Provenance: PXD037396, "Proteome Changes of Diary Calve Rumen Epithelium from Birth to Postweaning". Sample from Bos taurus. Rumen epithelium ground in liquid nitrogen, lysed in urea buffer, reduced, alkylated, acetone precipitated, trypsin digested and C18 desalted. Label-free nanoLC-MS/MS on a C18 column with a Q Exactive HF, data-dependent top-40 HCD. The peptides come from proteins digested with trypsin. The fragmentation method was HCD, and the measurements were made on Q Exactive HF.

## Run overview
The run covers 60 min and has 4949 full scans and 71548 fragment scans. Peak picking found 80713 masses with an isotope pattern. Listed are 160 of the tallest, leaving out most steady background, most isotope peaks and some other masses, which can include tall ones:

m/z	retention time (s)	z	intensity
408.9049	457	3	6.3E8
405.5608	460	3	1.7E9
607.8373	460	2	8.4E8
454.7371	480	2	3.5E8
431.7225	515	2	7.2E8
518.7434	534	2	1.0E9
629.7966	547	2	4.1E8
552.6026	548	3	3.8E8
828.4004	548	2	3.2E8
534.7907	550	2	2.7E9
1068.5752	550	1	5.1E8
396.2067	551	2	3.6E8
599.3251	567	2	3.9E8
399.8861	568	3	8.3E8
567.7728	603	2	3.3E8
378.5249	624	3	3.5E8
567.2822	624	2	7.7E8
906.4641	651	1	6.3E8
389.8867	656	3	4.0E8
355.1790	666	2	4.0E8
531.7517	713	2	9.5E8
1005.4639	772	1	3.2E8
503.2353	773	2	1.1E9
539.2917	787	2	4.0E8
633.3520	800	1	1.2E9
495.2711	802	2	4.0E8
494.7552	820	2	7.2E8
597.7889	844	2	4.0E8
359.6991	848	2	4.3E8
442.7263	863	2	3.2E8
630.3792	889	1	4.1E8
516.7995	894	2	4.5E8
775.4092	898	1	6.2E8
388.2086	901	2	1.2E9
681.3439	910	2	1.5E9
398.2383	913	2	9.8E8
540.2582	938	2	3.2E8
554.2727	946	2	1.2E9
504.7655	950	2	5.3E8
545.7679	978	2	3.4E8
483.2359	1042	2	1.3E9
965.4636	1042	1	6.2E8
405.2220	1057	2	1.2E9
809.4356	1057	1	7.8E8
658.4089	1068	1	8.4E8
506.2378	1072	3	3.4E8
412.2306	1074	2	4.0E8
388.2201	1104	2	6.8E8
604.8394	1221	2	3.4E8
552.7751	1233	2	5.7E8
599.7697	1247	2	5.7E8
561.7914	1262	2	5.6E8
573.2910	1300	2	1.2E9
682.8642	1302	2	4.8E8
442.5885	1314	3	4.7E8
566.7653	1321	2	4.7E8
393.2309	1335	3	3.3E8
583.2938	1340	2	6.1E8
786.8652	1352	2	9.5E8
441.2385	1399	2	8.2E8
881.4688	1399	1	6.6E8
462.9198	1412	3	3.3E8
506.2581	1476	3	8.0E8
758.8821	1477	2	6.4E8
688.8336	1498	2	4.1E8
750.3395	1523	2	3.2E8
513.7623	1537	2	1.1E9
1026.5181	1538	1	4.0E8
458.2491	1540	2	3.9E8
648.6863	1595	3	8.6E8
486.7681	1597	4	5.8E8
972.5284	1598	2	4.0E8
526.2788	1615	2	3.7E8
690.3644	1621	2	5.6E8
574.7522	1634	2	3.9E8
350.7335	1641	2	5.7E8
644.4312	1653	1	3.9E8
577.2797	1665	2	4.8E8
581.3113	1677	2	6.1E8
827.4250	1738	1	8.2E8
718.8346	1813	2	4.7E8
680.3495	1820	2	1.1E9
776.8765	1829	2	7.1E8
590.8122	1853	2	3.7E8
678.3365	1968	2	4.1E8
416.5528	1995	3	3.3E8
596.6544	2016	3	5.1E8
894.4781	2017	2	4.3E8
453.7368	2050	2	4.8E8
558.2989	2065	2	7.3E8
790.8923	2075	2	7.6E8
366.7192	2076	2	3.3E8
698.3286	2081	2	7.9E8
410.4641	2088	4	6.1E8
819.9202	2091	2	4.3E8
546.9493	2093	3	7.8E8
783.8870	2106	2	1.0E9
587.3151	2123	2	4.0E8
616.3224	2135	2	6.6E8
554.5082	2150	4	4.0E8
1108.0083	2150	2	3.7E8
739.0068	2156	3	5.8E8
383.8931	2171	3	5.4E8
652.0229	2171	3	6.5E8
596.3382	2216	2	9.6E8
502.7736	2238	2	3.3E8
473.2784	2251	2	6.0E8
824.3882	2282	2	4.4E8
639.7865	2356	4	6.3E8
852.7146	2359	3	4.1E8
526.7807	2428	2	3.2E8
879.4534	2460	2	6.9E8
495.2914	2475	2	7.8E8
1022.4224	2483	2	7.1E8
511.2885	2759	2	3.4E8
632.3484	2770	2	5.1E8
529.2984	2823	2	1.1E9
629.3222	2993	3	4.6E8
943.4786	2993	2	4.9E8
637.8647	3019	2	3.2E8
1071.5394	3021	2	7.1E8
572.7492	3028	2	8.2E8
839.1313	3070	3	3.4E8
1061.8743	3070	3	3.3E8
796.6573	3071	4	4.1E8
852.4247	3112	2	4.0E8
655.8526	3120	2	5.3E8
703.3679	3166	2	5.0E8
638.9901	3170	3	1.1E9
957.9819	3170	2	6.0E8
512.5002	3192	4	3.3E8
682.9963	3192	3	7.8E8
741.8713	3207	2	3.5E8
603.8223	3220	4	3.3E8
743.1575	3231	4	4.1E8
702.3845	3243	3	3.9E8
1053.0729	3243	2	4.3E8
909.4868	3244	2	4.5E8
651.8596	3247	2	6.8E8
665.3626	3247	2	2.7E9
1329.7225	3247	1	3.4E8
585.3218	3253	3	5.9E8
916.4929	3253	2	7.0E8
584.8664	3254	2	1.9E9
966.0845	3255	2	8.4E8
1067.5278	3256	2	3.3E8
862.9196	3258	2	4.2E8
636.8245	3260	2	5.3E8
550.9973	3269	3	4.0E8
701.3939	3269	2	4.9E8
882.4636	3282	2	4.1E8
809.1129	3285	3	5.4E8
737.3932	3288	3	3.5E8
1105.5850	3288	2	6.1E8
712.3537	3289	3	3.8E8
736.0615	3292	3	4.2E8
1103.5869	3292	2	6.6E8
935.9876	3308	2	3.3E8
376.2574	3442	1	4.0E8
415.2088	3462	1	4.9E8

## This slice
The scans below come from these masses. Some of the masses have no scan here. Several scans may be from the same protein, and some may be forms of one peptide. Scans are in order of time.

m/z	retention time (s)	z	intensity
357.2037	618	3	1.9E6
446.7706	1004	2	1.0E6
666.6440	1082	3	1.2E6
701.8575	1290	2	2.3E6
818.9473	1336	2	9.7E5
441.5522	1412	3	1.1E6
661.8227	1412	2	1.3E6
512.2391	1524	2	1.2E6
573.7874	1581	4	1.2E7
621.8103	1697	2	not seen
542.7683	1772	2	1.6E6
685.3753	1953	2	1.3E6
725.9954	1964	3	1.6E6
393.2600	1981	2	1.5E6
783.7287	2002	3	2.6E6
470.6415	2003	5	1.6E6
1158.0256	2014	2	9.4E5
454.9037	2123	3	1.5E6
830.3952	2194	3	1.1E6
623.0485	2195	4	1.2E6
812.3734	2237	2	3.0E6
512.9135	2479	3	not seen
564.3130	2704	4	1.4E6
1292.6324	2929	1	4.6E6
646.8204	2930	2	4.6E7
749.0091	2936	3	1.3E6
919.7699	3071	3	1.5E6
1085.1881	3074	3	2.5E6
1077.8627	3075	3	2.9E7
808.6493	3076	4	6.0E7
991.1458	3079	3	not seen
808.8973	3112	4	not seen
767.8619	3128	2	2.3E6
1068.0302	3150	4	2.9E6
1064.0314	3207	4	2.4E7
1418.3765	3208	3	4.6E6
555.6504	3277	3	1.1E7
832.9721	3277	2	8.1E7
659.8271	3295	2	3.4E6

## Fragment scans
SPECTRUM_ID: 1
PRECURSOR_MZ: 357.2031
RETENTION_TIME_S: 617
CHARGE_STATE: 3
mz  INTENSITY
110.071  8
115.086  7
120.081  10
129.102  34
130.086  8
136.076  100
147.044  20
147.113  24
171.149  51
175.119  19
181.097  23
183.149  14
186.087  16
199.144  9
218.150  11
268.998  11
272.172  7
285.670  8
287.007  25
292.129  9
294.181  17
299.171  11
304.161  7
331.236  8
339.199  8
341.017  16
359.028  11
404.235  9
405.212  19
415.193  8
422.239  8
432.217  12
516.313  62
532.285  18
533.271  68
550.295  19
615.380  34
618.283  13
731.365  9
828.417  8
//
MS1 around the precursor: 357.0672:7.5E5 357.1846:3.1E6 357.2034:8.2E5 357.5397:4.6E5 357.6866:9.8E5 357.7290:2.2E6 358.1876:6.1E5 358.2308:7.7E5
Best match: LKPLGEQER - 90%
Source protein: Thimet oligopeptidase (THOP1, Q1JPJ8)
Assigned peaks:
175.12 y1+
618.28 y5+
432.22 y3+
218.15 b4-NH3++
731.37 y6+
828.42 y7+
415.19 y3-NH3+
304.16 y2+

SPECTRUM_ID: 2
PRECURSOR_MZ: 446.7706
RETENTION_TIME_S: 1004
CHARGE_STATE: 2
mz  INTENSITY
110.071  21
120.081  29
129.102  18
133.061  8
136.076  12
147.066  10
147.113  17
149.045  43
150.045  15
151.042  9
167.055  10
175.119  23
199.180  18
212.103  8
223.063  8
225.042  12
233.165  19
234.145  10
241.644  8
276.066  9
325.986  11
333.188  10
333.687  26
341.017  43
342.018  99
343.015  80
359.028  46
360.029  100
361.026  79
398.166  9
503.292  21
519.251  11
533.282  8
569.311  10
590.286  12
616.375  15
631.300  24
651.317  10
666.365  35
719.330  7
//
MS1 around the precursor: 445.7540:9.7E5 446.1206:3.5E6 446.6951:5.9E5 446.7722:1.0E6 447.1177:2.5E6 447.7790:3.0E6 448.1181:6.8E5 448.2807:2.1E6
Best match: LLPSHLGR - 90%
Source protein: Ribosomal L1 domain-containing protein 1 (RSL1D1, A4FV97)
Assigned peaks:
666.37 y6+
333.69 y6++
175.12 y1+
110.07 immonium H
199.18 a2+
569.31 y5+
241.64 y4++

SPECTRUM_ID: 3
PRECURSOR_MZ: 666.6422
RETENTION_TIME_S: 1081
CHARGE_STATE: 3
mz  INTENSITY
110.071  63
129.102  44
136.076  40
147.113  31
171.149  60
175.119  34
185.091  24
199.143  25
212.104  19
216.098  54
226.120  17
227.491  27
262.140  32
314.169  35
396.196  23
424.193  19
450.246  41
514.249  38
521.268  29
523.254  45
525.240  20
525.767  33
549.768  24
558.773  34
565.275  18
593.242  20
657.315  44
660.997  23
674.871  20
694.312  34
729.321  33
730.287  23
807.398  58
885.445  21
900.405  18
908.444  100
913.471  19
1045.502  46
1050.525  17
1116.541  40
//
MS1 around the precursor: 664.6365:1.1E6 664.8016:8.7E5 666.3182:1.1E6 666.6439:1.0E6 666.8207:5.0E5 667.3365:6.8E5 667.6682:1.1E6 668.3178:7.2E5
Best match: VVDLNPDKNC[Carbamidomethyl]IHTDDDK - 90%
Source protein: Sulfide:quinone oxidoreductase, mitochondrial (SQOR, F1MKF8)
Assigned peaks:
110.07 immonium H
171.15 a2+
129.10 y1-H2O+
314.17 b3+
729.32 y12++
262.14 y2+
147.11 y1+
199.14 b2+
593.24 y5+
900.41 y15++

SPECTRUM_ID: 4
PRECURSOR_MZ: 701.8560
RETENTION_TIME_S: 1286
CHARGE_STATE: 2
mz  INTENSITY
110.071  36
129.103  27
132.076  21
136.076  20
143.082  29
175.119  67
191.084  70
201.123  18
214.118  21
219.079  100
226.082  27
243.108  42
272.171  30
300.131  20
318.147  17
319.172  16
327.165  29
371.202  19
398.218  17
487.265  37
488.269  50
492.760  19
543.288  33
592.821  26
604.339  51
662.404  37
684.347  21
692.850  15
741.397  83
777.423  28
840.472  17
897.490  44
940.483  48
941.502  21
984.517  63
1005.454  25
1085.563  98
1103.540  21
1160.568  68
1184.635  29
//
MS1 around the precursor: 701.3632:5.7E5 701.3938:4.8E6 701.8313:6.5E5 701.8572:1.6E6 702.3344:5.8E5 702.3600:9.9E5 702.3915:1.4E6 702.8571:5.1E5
Best match: SMVTSGVHSVVGSR - 99%
Source protein: Perilipin (PLIN3, Q3SX32)
Assigned peaks:
219.08 b2+
1085.56 y11+
741.40 y7+
191.08 a2+
175.12 y1+
984.52 y10+
604.34 y6+
897.49 y9+
110.07 immonium H
543.29 y11++
1184.64 y12+
592.82 y12++
371.20 y7++
492.76 y10++
201.12 int VT
318.15 b3+
840.47 y8+
319.17 y3+
692.85 parent-H2O++

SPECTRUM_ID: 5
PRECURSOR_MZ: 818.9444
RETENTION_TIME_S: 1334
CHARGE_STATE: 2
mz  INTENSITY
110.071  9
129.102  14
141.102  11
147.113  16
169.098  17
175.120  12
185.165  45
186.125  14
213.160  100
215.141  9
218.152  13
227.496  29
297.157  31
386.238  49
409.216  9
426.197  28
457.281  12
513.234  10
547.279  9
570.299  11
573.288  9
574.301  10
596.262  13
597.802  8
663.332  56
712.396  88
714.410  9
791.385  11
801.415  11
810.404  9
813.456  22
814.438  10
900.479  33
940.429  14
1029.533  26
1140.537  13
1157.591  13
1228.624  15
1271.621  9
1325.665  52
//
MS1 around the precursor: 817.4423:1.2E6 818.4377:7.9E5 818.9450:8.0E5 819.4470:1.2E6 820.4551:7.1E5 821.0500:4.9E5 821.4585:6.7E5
Best match: VLVPAQESTPGTAPAAK - 99%
Source protein: Specifically androgen-regulated gene protein (SARG, A5D7K1)
Assigned peaks:
213.16 b2+
712.40 y8+
663.33 y14++
1325.67 y14+
386.24 y4+
185.17 a2+
900.48 y10+
297.16 int PAQ
426.20 int PAQE
1029.53 y11+
813.46 y9+
169.10 int PA
147.11 y1+
1228.62 y13+
129.10 y1-H2O+
218.15 y2+
1140.54 y12-NH3+
1157.59 y12+
457.28 y5+
141.10 int PA-CO
570.30 y12-H2O++
513.23 int PAQES

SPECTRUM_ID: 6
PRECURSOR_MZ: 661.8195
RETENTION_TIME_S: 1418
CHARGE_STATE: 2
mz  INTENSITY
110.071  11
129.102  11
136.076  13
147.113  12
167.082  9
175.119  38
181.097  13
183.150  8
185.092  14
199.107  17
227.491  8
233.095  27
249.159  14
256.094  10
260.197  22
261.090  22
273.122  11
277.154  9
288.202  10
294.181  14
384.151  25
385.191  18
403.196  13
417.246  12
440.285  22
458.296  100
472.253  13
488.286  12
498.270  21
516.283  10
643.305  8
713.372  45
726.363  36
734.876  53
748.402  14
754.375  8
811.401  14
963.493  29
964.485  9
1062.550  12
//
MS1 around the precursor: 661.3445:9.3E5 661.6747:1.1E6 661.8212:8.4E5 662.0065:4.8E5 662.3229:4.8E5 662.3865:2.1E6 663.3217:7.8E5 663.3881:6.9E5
Best match: EMVSQYLHTSK - 99%
Source protein: Diaphanous related formin 1 (DIAPH1, A0A3Q1LUD9)
Assigned peaks:
963.49 y8+
233.10 a2+
261.09 b2+
748.40 y6+
472.25 y4+
136.08 immonium Y
1062.55 y9+
147.11 y1+
129.10 y1-H2O+
110.07 immonium H

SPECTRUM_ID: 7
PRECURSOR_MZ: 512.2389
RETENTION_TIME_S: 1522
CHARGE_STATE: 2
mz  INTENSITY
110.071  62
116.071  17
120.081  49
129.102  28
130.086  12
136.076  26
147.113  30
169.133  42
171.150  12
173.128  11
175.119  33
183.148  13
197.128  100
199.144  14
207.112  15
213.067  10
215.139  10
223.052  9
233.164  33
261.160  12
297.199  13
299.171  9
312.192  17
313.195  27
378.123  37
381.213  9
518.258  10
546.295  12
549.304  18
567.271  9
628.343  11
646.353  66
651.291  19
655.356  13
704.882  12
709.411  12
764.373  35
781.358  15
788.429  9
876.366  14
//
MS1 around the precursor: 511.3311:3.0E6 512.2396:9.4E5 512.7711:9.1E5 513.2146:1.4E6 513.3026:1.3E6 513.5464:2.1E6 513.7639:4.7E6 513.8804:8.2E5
Best match: C[Pyro-carbamidomethyl]PHPPFGTK - 40%; or none of these - 60%
Source protein: Histidine-rich glycoprotein (BTHRG, Q9BGU1), if the peptide is right
Assigned peaks:
646.35 y6+
110.07 immonium H
120.08 immonium F
378.12 b3+
147.11 y1+
129.10 y1-H2O+
549.30 y5+
130.09 y1-NH3+
628.34 y6-H2O+
213.07 a2+
223.05 b2-H2O+

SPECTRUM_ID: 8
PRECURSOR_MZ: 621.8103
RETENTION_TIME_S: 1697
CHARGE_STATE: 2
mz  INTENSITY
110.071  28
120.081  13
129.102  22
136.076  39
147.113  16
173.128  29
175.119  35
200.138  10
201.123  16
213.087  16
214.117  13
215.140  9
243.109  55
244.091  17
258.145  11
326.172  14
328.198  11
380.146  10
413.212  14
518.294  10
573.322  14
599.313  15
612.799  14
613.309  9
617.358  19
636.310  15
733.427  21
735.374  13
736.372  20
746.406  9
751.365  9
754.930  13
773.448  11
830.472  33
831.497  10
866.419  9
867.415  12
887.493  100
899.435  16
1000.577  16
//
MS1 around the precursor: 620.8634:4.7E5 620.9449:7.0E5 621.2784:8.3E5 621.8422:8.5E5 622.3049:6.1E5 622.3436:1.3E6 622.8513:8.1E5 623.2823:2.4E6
Best match: ETLYHSVHEK - 99%
Source protein: Persulfide dioxygenase ETHE1, mitochondrial (ETHE1, Q3T094)
Assigned peaks:
136.08 immonium Y
110.07 immonium H
129.10 y1-H2O+
736.37 y6+
213.09 b2-H2O+
147.11 y1+
899.44 y7+
599.31 y5+
612.80 parent-H2O++
413.21 y3+
326.17 b3-H2O+
258.15 y2-H2O+

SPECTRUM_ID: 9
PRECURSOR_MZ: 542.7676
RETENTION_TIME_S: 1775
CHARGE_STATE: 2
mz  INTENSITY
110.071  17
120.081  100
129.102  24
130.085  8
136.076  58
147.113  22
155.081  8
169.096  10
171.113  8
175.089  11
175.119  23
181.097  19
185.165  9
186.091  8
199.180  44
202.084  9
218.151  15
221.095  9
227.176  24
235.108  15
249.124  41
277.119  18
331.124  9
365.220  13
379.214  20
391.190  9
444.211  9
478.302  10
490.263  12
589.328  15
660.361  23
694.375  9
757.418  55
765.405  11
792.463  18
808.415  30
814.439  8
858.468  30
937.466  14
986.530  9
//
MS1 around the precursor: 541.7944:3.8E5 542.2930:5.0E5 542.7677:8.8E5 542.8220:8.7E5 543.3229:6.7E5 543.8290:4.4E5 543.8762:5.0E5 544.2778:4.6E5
Best match: FENSELFAK - 99%
Source protein: Diaphanous related formin 1 (DIAPH1, A0A3Q1LUD9)
Assigned peaks:
120.08 immonium F
249.12 a2+
808.42 y7+
129.10 y1-H2O+
147.11 y1+
277.12 b2+
589.33 y5-H2O+
218.15 y2+
937.47 y8+
365.22 y3+
478.30 y4+
694.38 y6+
444.21 int NSEL
331.12 int ENS
130.09 y1-NH3+

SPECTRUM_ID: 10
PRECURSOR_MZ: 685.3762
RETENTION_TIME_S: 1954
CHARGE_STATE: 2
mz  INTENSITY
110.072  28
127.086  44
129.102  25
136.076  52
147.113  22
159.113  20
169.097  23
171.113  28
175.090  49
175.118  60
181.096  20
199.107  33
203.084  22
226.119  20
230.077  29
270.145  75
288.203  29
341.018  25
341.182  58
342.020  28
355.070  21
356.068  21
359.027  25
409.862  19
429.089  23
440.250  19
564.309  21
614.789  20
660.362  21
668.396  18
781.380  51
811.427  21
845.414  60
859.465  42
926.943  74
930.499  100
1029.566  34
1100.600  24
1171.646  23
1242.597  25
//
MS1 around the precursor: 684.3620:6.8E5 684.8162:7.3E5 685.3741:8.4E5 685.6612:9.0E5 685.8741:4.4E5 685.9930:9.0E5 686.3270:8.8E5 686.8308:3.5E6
Best match: [Delta:H(2)C(2)]-TAAAVAAQSGILDR - 85%; or none of these - 15%
Source protein: Sulfide:quinone oxidoreductase, mitochondrial (SQOR, F1MKF8)
Assigned peaks:
930.50 y9+
270.15 b3+
175.12 y1+
341.18 b4+
859.47 y8+
1029.57 y10+
199.11 b2+
171.11 a2+
1100.60 y11+
1171.65 y12+
564.31 b7-H2O+
660.36 y6+
181.10 b2-H2O+
440.25 b5+

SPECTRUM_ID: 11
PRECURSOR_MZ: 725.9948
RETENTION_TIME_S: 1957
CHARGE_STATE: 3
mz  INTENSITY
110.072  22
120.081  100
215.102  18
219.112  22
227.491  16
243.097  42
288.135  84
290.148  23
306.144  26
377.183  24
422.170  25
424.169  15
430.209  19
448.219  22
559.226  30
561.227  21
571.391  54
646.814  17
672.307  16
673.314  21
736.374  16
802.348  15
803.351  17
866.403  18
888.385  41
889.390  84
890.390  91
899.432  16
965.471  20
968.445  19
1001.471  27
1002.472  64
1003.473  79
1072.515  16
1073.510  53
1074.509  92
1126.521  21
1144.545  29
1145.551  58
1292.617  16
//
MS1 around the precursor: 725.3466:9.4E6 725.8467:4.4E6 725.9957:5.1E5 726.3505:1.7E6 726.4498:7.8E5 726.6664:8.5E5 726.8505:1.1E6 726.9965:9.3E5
Best match: [Delta:H(2)C(2)]-TDFQQGC[Carbamidomethyl]AETLYHSVHEK - 30%; or none of these - 70%
Source protein: Persulfide dioxygenase ETHE1, mitochondrial (ETHE1, Q3T094), if the peptide is right
Assigned peaks:
120.08 immonium F
243.10 b2+
110.07 immonium H
215.10 a2+
899.43 y7+
736.37 y6+

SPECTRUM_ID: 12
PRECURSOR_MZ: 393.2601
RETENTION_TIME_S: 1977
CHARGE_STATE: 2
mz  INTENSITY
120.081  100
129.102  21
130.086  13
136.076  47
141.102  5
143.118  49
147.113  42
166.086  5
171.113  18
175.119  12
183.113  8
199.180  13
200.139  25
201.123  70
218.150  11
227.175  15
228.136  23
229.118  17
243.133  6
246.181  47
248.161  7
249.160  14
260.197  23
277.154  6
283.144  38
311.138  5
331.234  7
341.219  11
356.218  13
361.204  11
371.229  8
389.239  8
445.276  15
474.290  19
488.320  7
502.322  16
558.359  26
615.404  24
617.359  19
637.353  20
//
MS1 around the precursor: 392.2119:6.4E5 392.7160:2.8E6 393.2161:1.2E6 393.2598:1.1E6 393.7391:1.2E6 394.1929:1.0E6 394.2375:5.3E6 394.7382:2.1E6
Best match: AVILELK - 90%
Source protein: Thimet oligopeptidase (THOP1, Q1JPJ8)
Assigned peaks:
143.12 a2+
147.11 y1+
615.40 y5+
260.20 y2+
129.10 y1-H2O+
171.11 b2+
502.32 y4+
130.09 y1-NH3+
356.22 int ILE
371.23 y3-H2O+
389.24 y3+

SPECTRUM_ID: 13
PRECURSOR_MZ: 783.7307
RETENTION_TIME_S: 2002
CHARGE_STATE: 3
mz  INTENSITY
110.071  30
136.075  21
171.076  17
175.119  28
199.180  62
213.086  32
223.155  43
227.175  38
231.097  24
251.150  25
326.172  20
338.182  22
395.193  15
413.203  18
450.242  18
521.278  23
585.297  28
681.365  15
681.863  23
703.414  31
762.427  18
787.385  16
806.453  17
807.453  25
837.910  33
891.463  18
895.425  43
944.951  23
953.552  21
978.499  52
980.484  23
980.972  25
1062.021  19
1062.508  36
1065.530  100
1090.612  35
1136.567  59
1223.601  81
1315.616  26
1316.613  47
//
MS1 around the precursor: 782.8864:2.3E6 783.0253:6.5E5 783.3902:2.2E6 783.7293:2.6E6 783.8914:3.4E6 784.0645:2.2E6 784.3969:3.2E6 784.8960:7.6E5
Best match: LLYAVN[Deamidated]THC[Carbamidomethyl]HADHITGSGLLR - 90%
Source protein: Persulfide dioxygenase ETHE1, mitochondrial (ETHE1, Q3T094)
Assigned peaks:
199.18 a2+
895.43 y16++
227.18 b2+
837.91 y15++
703.41 y7+
110.07 immonium H
175.12 y1+
944.95 y17++
980.48 y18++
953.55 y9+
136.08 immonium Y
787.39 y14++

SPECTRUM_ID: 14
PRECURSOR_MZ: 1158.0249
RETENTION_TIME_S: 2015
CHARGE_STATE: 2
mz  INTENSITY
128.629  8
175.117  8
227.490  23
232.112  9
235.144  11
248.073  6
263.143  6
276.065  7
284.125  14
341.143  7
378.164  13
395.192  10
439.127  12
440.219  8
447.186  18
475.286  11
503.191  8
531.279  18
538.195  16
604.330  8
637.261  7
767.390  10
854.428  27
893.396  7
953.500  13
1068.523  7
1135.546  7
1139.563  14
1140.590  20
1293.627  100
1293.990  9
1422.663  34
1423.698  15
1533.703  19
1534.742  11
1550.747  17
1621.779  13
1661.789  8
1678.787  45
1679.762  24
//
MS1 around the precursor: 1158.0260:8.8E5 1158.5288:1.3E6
Best match: VYDC[Carbamidomethyl]VGAQEPQDVSYENTLK - 99%
Source protein: Thimet oligopeptidase (THOP1, Q1JPJ8)
Assigned peaks:
1293.63 y11+
1678.79 y15+
1422.66 y12+
854.43 y7+
1533.70 y13-NH3+
1550.75 y13+
538.20 b4+
1621.78 y14+
953.50 y8+
378.16 b3+
439.13 int YDC[Carbamidomethyl]
475.29 y4+
235.14 a2+
767.39 y6+
604.33 y5+
1661.79 y15-NH3+
637.26 b5+
341.14 int PQD
893.40 b8+
1068.52 y9+
276.07 int DC[Carbamidomethyl]
263.14 b2+

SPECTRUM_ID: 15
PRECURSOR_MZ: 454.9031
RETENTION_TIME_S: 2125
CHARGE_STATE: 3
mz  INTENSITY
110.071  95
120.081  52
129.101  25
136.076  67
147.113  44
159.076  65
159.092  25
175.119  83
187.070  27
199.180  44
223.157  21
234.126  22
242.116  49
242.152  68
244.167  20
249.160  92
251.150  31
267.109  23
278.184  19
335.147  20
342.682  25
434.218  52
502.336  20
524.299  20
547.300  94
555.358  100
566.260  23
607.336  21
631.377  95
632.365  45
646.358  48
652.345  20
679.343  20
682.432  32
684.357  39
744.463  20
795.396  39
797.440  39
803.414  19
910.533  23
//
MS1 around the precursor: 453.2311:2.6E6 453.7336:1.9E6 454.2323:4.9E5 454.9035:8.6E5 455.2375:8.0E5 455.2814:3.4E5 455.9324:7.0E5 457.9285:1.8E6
Best match: DAEHLLHLVC[Carbamidomethyl]R - 99%
Source protein: Gamma-interferon-inducible lysosomal thiol reductase (IFI30, A6QPN6)
Assigned peaks:
110.07 immonium H
547.30 y4+
175.12 y1+
159.08 a2+
434.22 y3+
684.36 y5+
797.44 y6+
187.07 b2+
342.68 y5++
910.53 y7+
566.26 b5+
679.34 b6+
335.15 y2+
524.30 y8++

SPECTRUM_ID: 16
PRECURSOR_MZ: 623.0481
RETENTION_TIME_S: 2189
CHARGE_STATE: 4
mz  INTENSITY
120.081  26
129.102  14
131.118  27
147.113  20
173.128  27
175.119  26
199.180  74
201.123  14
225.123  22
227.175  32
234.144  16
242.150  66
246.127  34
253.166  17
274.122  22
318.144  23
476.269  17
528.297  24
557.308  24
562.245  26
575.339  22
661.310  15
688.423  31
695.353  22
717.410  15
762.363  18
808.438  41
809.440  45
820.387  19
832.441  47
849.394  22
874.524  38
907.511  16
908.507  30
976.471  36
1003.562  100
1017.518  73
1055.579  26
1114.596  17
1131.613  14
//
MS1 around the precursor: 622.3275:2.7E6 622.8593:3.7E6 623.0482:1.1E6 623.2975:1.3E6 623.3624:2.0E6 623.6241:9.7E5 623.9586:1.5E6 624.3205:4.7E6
Best match: C[Carbamidomethyl]LIYPAHDYHGLTVSTVEEER - 90%
Source protein: Persulfide dioxygenase ETHE1, mitochondrial (ETHE1, Q3T094)
Assigned peaks:
246.13 a2+
562.25 y4+
175.12 y1+
849.39 y7+
274.12 b2+
762.36 y6+
661.31 y5+

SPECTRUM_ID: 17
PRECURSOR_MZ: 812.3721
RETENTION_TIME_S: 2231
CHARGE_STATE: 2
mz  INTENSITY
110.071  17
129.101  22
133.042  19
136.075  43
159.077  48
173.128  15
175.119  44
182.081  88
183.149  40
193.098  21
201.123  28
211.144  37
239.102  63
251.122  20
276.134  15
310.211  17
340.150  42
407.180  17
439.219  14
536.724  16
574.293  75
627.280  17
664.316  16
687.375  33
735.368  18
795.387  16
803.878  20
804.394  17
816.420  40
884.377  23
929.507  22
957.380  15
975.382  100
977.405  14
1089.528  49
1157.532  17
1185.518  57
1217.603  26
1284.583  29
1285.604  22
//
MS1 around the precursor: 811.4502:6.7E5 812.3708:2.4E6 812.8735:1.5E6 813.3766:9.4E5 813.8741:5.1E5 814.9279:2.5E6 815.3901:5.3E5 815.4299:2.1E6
Best match: KYDGYTSC[Carbamidomethyl]PLVTGY - 99%
Source protein: Sulfide:quinone oxidoreductase, mitochondrial (SQOR, F1MKF8)
Assigned peaks:
975.38 b8+
182.08 y1+
239.10 y2+
1185.52 b10+
136.08 immonium Y
340.15 y3+
1284.58 b11+
133.04 immonium C(cam)
310.21 int PLV
627.28 b5+
1157.53 a10+
536.72 b9++
957.38 b8-H2O+
439.22 y4+

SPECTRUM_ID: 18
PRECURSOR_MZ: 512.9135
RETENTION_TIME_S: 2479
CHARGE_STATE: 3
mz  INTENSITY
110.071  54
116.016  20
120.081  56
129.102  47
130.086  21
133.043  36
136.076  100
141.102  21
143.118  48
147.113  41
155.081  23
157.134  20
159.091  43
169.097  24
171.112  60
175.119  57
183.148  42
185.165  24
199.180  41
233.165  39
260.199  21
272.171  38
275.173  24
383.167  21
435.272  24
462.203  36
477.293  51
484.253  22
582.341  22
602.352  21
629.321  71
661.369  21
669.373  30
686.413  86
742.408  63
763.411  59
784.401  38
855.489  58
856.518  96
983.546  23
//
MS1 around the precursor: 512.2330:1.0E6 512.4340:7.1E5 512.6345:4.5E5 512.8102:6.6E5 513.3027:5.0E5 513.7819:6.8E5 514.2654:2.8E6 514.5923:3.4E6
Best match: GHSTPLC[Carbamidomethyl]DSFIFR - 99%
Source protein: long-chain-fatty-acid--CoA ligase (ACSL3, F1MEX9)
Assigned peaks:
175.12 y1+
120.08 immonium F
110.07 immonium H
784.40 y6+
133.04 immonium C(cam)
669.37 y5+
435.27 y3+
582.34 y4+
383.17 b4+

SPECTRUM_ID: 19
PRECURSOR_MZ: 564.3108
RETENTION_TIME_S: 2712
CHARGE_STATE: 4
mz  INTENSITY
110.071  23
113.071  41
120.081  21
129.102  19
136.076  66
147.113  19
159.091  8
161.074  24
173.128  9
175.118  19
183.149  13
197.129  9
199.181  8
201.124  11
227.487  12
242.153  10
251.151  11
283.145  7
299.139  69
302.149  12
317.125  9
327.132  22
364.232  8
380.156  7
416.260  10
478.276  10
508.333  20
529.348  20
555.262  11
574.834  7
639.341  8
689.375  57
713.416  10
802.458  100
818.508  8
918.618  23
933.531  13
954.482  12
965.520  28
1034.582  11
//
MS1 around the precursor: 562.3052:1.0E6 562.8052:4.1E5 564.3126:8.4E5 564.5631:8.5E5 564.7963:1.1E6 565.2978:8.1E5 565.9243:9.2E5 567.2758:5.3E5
Best match: GMQLLHIDAQLTDALRPPHK - 65%; or GMQLLHINAQLTDALRPPHK as its M+1 isotope - 20%
Source protein: Gamma-interferon-inducible lysosomal thiol reductase (IFI30, A6QPN6) (or a close relative), if the peptide is right
Assigned peaks, assuming the first:
689.38 y18+++
161.07 a2+
110.07 immonium H
129.10 y1-H2O+
147.11 y1+
933.53 y8+
1034.58 y9+
478.28 y4+
317.13 b3+
818.51 y7+
364.23 int LLH

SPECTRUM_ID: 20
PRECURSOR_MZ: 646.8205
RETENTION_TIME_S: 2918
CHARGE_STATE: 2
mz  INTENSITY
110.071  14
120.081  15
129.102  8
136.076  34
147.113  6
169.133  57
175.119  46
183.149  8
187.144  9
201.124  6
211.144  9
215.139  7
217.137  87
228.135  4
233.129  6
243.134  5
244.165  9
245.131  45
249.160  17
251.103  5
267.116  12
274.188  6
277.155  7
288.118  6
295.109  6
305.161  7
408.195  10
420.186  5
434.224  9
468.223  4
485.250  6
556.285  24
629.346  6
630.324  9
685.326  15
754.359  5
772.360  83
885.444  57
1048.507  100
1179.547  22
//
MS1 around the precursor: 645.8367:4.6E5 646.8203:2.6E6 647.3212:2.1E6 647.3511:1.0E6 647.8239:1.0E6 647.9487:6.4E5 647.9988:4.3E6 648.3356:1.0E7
Best match: IMYLSEAYFR - 99%
Source protein: Sulfide:quinone oxidoreductase, mitochondrial (SQOR, F1MKF8)
Assigned peaks:
1048.51 y8+
217.14 a2+
772.36 y6+
885.44 y7+
175.12 y1+
245.13 b2+
136.08 immonium Y
556.29 y4+
1179.55 y9+
249.16 int YL-CO
685.33 y5+
120.08 immonium F
267.12 int MY-CO
408.20 b3+
434.22 y7-H2O++
277.16 int YL
305.16 y2-NH3+
201.12 int LS
295.11 int MY
485.25 y3+
288.12 int SEA
468.22 y3-NH3+

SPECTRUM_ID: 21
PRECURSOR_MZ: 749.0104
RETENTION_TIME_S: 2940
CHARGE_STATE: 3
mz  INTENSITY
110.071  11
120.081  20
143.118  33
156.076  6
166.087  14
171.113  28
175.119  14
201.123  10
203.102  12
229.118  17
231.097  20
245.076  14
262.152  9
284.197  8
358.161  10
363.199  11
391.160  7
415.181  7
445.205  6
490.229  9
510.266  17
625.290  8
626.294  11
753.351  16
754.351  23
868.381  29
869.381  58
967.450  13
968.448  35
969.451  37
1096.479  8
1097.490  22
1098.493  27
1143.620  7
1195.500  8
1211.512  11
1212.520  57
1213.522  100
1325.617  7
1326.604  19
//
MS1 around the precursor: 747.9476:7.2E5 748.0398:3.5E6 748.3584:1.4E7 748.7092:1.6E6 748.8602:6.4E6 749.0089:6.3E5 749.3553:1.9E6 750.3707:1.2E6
Best match: ASPGHTPGC[Carbamidomethyl]VTFVLNDHSMAF - 30%; or none of these - 70%
Source protein: Persulfide dioxygenase ETHE1, mitochondrial (ETHE1, Q3T094), if the peptide is right
Assigned peaks:
120.08 immonium F
166.09 y1+
110.07 immonium H

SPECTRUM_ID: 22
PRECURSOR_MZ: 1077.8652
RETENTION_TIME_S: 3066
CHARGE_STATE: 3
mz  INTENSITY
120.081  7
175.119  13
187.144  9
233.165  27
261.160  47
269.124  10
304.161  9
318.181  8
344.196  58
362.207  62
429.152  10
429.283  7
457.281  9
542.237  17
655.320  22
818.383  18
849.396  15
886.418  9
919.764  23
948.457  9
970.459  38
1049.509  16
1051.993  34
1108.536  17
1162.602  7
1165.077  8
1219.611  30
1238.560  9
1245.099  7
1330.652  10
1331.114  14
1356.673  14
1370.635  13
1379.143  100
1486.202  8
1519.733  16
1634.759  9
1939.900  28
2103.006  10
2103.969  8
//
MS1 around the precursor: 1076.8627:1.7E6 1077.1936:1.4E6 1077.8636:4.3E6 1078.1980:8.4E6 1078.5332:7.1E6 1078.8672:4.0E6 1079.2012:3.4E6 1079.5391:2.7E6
Best match: IFTLPGNC[Carbamidomethyl]LIYPAHDYHGLTVSTVEEER - 99%
Source protein: Persulfide dioxygenase ETHE1, mitochondrial (ETHE1, Q3T094)
Assigned peaks:
1379.14 y24++
362.21 b3+
344.20 b3-H2O+
261.16 b2+
970.46 y17++
1051.99 y18++
1219.61 y11+
1939.90 y17+
233.17 a2+
655.32 int PGNC[Carbamidomethyl]LI
542.24 int PGNC[Carbamidomethyl]L
1108.54 y19++
1519.73 y13+
1049.51 y9+
849.40 y7+
1356.67 y12+
175.12 y1+
1370.64 y24-NH3++
429.15 int PGNC[Carbamidomethyl]
269.12 int PGN
1634.76 y14+
457.28 b4-H2O+
886.42 y15++
304.16 y2+
948.46 y8+
1486.20 y26++
1165.08 y20++
1245.10 y21++
120.08 immonium F
1162.60 y10+

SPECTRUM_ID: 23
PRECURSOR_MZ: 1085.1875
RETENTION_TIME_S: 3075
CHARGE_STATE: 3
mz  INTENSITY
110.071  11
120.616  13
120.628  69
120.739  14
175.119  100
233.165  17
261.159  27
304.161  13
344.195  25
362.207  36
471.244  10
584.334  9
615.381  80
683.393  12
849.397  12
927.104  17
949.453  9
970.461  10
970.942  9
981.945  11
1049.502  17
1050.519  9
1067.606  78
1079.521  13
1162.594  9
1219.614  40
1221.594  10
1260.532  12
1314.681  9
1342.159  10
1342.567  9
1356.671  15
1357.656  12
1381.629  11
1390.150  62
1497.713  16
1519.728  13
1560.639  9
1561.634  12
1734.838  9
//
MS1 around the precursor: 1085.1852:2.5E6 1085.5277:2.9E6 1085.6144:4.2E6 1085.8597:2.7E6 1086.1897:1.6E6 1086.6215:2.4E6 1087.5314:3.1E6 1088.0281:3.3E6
Best match: IFTLPGNC[Carbamidomethyl]LIYPAHDYHGLTVSTVEEER with a sodium ion in place of a proton (+21.982 Da) (unlocalised) - 40%; or none of these - 60%
Source protein: Persulfide dioxygenase ETHE1, mitochondrial (ETHE1, Q3T094), if the peptide is right
Assigned peaks:
175.12 y1+
1390.15 y24++
1219.61 y11+
362.21 b3+
261.16 b2+
344.20 b3-H2O+
1049.50 y9+
233.17 a2+
1356.67 y12+
1519.73 y13+
1079.52 parent-NH3+++
304.16 y2+
849.40 y7+
110.07 immonium H
1381.63 y24-NH3++
1734.84 b15+
949.45 b16++
1162.59 y10+

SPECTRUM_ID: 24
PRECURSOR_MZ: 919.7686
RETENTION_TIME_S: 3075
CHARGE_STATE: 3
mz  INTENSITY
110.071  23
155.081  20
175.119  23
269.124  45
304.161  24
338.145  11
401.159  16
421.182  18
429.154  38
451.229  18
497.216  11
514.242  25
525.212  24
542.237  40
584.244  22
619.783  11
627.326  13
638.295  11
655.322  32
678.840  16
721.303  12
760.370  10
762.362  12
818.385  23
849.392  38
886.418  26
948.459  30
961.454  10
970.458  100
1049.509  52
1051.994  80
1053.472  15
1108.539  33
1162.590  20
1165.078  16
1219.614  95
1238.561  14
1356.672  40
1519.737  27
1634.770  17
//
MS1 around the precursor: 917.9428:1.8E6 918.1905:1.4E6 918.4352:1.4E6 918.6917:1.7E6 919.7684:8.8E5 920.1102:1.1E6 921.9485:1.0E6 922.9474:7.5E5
Relative to scan 16, the neutral mass is about 268.12 Da heavier. The peaks in common include that scan's y1+, y6+ and y7+. Moved by the same mass: that scan's b2+ to 542.24 (b5+ here).
Best match: PGNC[Carbamidomethyl]LIYPAHDYHGLTVSTVEEER - 99%
Source protein: Persulfide dioxygenase ETHE1, mitochondrial (ETHE1, Q3T094)
Assigned peaks:
970.46 y17++
1219.61 y11+
1051.99 y18++
1049.51 y9+
269.12 b3+
1356.67 y12+
542.24 b5+
849.39 y7+
429.15 b4+
1108.54 y19++
655.32 b6+
948.46 y8+
1519.74 y13+
886.42 y15++
514.24 a5+
525.21 b5-NH3+
304.16 y2+
110.07 immonium H
818.39 b7+
175.12 y1+
584.24 int PAHDY
1162.59 y10+
155.08 b2+
421.18 int PAHD
1634.77 y14+
678.84 y12++
401.16 a4+
1165.08 y20++
1238.56 b11+
627.33 a6+
762.36 y6+
721.30 int PAHDYH
619.78 b11++
638.30 b6-NH3+
961.45 y17-H2O++
760.37 y13++

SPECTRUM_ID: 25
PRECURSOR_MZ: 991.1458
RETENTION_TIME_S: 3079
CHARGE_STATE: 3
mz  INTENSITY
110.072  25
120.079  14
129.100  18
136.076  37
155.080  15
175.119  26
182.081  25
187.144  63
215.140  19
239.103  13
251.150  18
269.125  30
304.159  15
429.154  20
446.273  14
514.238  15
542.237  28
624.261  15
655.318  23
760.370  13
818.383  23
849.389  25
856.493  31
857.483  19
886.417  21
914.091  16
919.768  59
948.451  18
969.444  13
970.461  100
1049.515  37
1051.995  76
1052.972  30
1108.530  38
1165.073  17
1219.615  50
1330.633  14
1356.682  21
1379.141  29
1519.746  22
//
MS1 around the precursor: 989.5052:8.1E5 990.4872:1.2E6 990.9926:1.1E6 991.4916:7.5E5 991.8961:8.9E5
Compared with scan 24, this peptide measures about 214.13 Da heavier. Shared peaks include scan 24's y12+, y13+, y13++, y15++, y17++, y18++, y19++ and y20++.
Best match: TLPGNC[Carbamidomethyl]LIYPAHDYHGLTVSTVEEER - 99%
Source protein: Persulfide dioxygenase ETHE1, mitochondrial (ETHE1, Q3T094)
Assigned peaks:
970.46 y17++
1052.00 y18++
187.14 a2+
919.77 y24+++
1219.62 y11+
1108.53 y19++
136.08 immonium Y
1049.52 y9+
269.13 int PGN
1379.14 y24++
542.24 int PGNC[Carbamidomethyl]L
175.12 y1+
110.07 immonium H
849.39 y7+
1519.75 y13+
886.42 y15++
1356.68 y12+
429.15 int PGNC[Carbamidomethyl]
215.14 b2+
948.45 y8+
1165.07 y20++
155.08 int PG
304.16 y2+
1330.63 y23++
760.37 y13++

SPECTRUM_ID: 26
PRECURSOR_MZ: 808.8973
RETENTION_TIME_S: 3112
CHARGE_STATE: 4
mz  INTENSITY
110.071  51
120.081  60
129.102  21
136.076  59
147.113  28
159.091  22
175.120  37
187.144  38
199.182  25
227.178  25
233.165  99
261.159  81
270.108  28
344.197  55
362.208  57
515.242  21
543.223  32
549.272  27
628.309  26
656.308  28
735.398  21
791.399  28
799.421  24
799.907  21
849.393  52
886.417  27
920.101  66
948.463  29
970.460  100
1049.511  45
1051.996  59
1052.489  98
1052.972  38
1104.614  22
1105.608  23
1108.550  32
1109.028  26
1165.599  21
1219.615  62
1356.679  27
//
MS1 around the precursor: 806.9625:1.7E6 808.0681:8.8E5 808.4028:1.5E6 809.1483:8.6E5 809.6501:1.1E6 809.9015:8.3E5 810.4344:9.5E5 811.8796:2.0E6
Best match: IFTLPGNC[Carbamidomethyl]LIYPAHDYHGLTVSTVEEER as its M+1 isotope - 45%; or IFTLPGN[Deamidated]C[Carbamidomethyl]LIYPAHDYHGLTVSTVEEER - 35%; or none of these - 20%
Source protein: Persulfide dioxygenase ETHE1, mitochondrial (ETHE1, Q3T094), if the peptide is right
Assigned peaks, assuming the first:
970.46 y17++
233.17 a2+
1052.49 y18++ isotope
261.16 b2+
1219.62 y11+
120.08 immonium F
1052.00 y18++
136.08 immonium Y
362.21 b3+
344.20 b3-H2O+
849.39 y7+
110.07 immonium H
1049.51 y9+
175.12 y1+
1108.55 y19++
948.46 y8+
886.42 y15++
1356.68 y12+
799.42 b14++

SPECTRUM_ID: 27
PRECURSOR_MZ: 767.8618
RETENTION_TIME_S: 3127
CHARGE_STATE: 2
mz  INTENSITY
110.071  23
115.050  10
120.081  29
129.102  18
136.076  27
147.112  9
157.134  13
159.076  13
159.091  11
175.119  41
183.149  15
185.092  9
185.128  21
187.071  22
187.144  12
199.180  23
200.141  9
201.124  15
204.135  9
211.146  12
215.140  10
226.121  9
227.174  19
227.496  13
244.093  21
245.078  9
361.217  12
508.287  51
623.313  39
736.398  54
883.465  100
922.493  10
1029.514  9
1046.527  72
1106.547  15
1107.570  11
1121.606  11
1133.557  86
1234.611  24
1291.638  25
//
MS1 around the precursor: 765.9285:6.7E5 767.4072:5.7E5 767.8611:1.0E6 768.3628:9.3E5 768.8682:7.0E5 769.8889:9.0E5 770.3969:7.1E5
Best match: GGEGTSYFLDFSVR - 99%
Source protein: Histidine-rich glycoprotein (BTHRG, Q9BGU1)
Assigned peaks:
883.47 y7+
1133.56 y9+
1046.53 y8+
736.40 y6+
508.29 y4+
175.12 y1+
623.31 y5+
120.08 immonium F
136.08 immonium Y
1291.64 y11+
1234.61 y10+
187.07 int GE
244.09 b3+
159.08 int GT
361.22 y3+
115.05 b2+

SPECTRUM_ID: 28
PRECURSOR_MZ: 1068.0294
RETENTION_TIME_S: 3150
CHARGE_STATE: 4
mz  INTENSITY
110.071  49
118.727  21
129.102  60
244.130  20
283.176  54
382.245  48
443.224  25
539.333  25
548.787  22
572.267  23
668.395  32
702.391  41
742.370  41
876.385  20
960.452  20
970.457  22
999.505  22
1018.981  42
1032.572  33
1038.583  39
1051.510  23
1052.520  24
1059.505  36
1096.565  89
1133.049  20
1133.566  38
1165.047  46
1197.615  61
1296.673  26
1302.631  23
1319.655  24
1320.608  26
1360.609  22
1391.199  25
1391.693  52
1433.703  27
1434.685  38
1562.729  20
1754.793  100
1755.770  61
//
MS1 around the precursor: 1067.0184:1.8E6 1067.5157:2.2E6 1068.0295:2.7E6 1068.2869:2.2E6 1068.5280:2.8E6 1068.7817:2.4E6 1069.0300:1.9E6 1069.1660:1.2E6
Best match: ADKQEAVFENLDKPGETQVISYEMLHVTPPM[Oxidation]SPPDVLK - 60%; or none of these - 40%
Source protein: Sulfide:quinone oxidoreductase, mitochondrial (SQOR, F1MKF8), if the peptide is right
Assigned peaks:
1096.57 y10+
1197.62 y11+
129.10 y1-H2O+
283.18 int KPG
1391.69 y25++ isotope
110.07 immonium H
742.37 b7+
1032.57 y10-CH4SO+
668.40 y6+
1296.67 y12+
443.22 b4+
1391.20 y25++
572.27 b5+
999.51 y9+
548.79 y10++

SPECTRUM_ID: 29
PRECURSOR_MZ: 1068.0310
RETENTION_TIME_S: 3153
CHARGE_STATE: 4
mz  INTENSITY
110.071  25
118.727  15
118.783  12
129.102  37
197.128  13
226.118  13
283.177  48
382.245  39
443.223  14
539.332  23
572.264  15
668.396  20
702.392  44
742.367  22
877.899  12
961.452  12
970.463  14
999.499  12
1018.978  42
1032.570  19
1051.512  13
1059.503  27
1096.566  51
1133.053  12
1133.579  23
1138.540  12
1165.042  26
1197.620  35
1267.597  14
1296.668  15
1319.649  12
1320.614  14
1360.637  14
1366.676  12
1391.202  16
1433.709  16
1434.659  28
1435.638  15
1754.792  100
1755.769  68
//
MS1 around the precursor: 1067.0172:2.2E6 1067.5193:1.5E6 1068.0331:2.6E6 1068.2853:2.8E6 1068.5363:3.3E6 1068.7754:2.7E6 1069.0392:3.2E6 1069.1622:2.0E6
Best match: ADKQEAVFENLDKPGETQVISYEMLHVTPPM[Oxidation]SPPDVLK - 90%
Source protein: Sulfide:quinone oxidoreductase, mitochondrial (SQOR, F1MKF8)
Assigned peaks:
1754.79 b16-NH3+
1096.57 y10+
283.18 int KPG
129.10 y1-H2O+
1197.62 y11+
110.07 immonium H
742.37 b7+
668.40 y6+
1032.57 y10-CH4SO+
1391.20 y25++
572.26 b5+
1296.67 y12+
443.22 b4+
1360.64 b12+
877.90 b16-NH3++
999.50 y9+

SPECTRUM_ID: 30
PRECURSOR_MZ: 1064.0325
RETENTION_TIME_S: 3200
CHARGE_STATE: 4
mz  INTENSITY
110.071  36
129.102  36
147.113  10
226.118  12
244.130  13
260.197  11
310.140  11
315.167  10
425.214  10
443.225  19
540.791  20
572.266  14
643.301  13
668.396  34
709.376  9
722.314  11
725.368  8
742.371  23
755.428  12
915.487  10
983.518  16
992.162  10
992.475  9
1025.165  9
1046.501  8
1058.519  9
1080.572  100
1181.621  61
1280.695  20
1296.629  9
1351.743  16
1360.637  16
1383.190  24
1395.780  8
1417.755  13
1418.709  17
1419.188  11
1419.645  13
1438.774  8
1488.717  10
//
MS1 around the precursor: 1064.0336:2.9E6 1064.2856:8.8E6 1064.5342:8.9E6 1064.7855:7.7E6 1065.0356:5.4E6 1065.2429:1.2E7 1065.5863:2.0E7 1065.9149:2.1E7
Against scan 29, this peptide measures about 15.99 Da lighter. Recurring here: that scan's b4+, b5+, b7+, b12+ and y6+. Shifted by that mass, divided by the ion's charge: scan 29's y9+ to 983.52, y10+ to 1080.57, y11+ to 1181.62, y12+ to 1280.70, y25++ to 1383.19.
Best match: ADKQEAVFENLDKPGETQVISYEMLHVTPPMSPPDVLK - 90%
Source protein: Sulfide:quinone oxidoreductase, mitochondrial (SQOR, F1MKF8)
Assigned peaks:
1080.57 y10+
1181.62 y11+
129.10 y1-H2O+
110.07 immonium H
668.40 y6+
1383.19 y25++
742.37 b7+
540.79 y10++
1280.70 y12+
443.23 b4+
1418.71 b25++
983.52 y9+
1360.64 b12+
572.27 b5+
1417.76 y13+
244.13 int DK
643.30 b6+
755.43 y7+
260.20 y2+
310.14 int PPD
425.21 b4-H2O+
315.17 b3+
147.11 y1+
1488.72 b13+
992.48 b18-NH3++
1296.63 b23++
709.38 y13++
1058.52 b28+++

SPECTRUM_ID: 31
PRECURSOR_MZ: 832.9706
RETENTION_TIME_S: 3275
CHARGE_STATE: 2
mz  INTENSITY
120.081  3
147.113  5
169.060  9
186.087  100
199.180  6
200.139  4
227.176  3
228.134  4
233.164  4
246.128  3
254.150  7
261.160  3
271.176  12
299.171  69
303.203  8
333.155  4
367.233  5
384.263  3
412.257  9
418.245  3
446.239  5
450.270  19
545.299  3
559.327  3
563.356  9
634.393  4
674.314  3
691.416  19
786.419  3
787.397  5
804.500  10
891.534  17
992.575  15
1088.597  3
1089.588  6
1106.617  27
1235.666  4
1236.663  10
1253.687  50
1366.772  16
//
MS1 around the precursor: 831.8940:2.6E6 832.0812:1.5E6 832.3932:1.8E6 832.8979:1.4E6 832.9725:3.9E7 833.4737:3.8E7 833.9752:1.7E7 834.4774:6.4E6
Best match: ANIIFNTSLGAIFGVK - 99%
Source protein: Sulfide:quinone oxidoreductase, mitochondrial (SQOR, F1MKF8)
Assigned peaks:
186.09 b2+
299.17 b3+
1253.69 y12+
1106.62 y11+
450.27 y4+
691.42 y7+
891.53 y9+
1366.77 y13+
992.58 y10+
271.18 a3+
804.50 y8+
1236.66 y12-NH3+
563.36 y5+
169.06 b2-NH3+
412.26 b4+
303.20 y3+
1089.59 y11-NH3+
199.18 int II-CO
147.11 y1+
634.39 y6+
1235.67 y12-H2O+
200.14 int NI-CO
228.13 int NI
233.16 int IF-CO
120.08 immonium F
261.16 int IF
384.26 a4+
227.18 int II
1088.60 y11-H2O+
545.30 y11-NH3++
559.33 b5+

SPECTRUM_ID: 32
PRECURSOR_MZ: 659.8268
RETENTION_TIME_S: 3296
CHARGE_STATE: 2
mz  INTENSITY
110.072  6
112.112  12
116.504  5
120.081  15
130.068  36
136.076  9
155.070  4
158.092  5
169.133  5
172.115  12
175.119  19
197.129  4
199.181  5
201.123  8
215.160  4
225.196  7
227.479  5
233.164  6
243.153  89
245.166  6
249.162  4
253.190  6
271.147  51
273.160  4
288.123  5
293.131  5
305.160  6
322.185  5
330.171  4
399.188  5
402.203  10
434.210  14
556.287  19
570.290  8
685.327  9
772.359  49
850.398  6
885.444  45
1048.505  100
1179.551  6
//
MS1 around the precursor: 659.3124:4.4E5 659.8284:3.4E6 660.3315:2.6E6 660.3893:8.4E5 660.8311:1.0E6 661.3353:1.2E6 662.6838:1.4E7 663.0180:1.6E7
Relative to scan 20, this peptide measures about 26.01 Da heavier. The peaks in common include that scan's y1+, y4+, y5+, y6+, y7+, y8+ and y9+. Moved by the same mass: that scan's b2+ to 271.15, b3+ to 434.21.
Best match: [Delta:H(2)C(2)]-IMYLSEAYFR - 85%; or none of these - 15%
Source protein: Sulfide:quinone oxidoreductase, mitochondrial (SQOR, F1MKF8)
Assigned peaks:
1048.51 y8+
243.15 a2+
271.15 b2+
772.36 y6+
885.44 y7+
175.12 y1+
556.29 y4+
120.08 immonium F
434.21 b3+
112.11 a1+
685.33 y5+
136.08 immonium Y
201.12 int LS
305.16 y2-NH3+
1179.55 y9+
322.19 y2+
158.09 y1-NH3+

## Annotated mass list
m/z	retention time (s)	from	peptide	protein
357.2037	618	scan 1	LKPLGEQER	THOP1
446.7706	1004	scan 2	LLPSHLGR	RSL1D1
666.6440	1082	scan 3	VVDLNPDKNC[Carbamidomethyl]IHTDDDK	SQOR
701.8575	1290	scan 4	SMVTSGVHSVVGSR	PLIN3
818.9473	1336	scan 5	VLVPAQESTPGTAPAAK	SARG
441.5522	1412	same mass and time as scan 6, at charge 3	EMVSQYLHTSK	DIAPH1
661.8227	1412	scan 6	EMVSQYLHTSK	DIAPH1
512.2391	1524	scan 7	C[Pyro-carbamidomethyl]PHPPFGTK (only a guess)	BTHRG, if the peptide is right
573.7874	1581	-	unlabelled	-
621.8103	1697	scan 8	ETLYHSVHEK	ETHE1
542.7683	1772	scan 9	FENSELFAK	DIAPH1
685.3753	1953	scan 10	[Delta:H(2)C(2)]-TAAAVAAQSGILDR	SQOR
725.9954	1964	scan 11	[Delta:H(2)C(2)]-TDFQQGC[Carbamidomethyl]AETLYHSVHEK (only a guess)	ETHE1, if the peptide is right
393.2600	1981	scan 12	AVILELK	THOP1
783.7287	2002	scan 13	LLYAVN[Deamidated]THC[Carbamidomethyl]HADHITGSGLLR	ETHE1
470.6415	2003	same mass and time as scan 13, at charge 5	LLYAVN[Deamidated]THC[Carbamidomethyl]HADHITGSGLLR	ETHE1
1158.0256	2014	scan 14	VYDC[Carbamidomethyl]VGAQEPQDVSYENTLK	THOP1
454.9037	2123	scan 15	DAEHLLHLVC[Carbamidomethyl]R	IFI30
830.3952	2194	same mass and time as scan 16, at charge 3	C[Carbamidomethyl]LIYPAHDYHGLTVSTVEEER	ETHE1
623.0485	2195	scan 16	C[Carbamidomethyl]LIYPAHDYHGLTVSTVEEER	ETHE1
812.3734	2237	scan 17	KYDGYTSC[Carbamidomethyl]PLVTGY	SQOR
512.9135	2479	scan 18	GHSTPLC[Carbamidomethyl]DSFIFR	ACSL3
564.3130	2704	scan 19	GMQLLHIDAQLTDALRPPHK (uncertain)	IFI30 (or a close relative), if the peptide is right
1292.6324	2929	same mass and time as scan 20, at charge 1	IMYLSEAYFR	SQOR
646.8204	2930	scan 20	IMYLSEAYFR	SQOR
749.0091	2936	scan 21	ASPGHTPGC[Carbamidomethyl]VTFVLNDHSMAF (only a guess)	ETHE1, if the peptide is right
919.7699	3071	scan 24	PGNC[Carbamidomethyl]LIYPAHDYHGLTVSTVEEER	ETHE1
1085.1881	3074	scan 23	IFTLPGNC[Carbamidomethyl]LIYPAHDYHGLTVSTVEEER and a sodium ion in place of a proton (+21.982 Da), position not fixed by the fragments (only a guess)	ETHE1, if the peptide is right
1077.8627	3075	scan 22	IFTLPGNC[Carbamidomethyl]LIYPAHDYHGLTVSTVEEER	ETHE1
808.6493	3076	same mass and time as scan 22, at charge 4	IFTLPGNC[Carbamidomethyl]LIYPAHDYHGLTVSTVEEER	ETHE1
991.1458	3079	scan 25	TLPGNC[Carbamidomethyl]LIYPAHDYHGLTVSTVEEER	ETHE1
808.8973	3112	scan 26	IFTLPGNC[Carbamidomethyl]LIYPAHDYHGLTVSTVEEER as its M+1 isotope (only a guess)	ETHE1, if the peptide is right
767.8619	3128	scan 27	GGEGTSYFLDFSVR	BTHRG
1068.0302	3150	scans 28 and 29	ADKQEAVFENLDKPGETQVISYEMLHVTPPM[Oxidation]SPPDVLK	SQOR
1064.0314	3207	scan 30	ADKQEAVFENLDKPGETQVISYEMLHVTPPMSPPDVLK	SQOR
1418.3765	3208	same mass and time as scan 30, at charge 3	ADKQEAVFENLDKPGETQVISYEMLHVTPPMSPPDVLK	SQOR
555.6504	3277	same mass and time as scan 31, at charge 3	ANIIFNTSLGAIFGVK	SQOR
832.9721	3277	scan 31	ANIIFNTSLGAIFGVK	SQOR
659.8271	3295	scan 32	[Delta:H(2)C(2)]-IMYLSEAYFR	SQOR

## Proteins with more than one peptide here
- Scans 1, 12 and 14: 3 peptides of Thimet oligopeptidase (THOP1, Q1JPJ8). These scans cover residues 47-66 and 302-317 of its 687 residues.
- Scans 3, 10, 17, 20, 29, 30, 31 and 32: 6 peptides of Sulfide:quinone oxidoreductase, mitochondrial (SQOR, F1MKF8). These scans cover residues 118-134, 208-217, 225-240, 268-305, 345-358 and 372-385 of its 450 residues. Scan 28 may belong here too.
- Scans 6 and 9: 2 peptides of Diaphanous related formin 1 (DIAPH1, A0A3Q1LUD9). These scans cover residues 114-124 and 784-792 of its 837 residues.
- Scans 8, 13, 16, 22, 24 and 25: 6 peptides of Persulfide dioxygenase ETHE1, mitochondrial (ETHE1, Q3T094). These scans cover residues 72-92 and 172-209 of its 254 residues. Scans 11, 21, 23 and 26 may belong here too.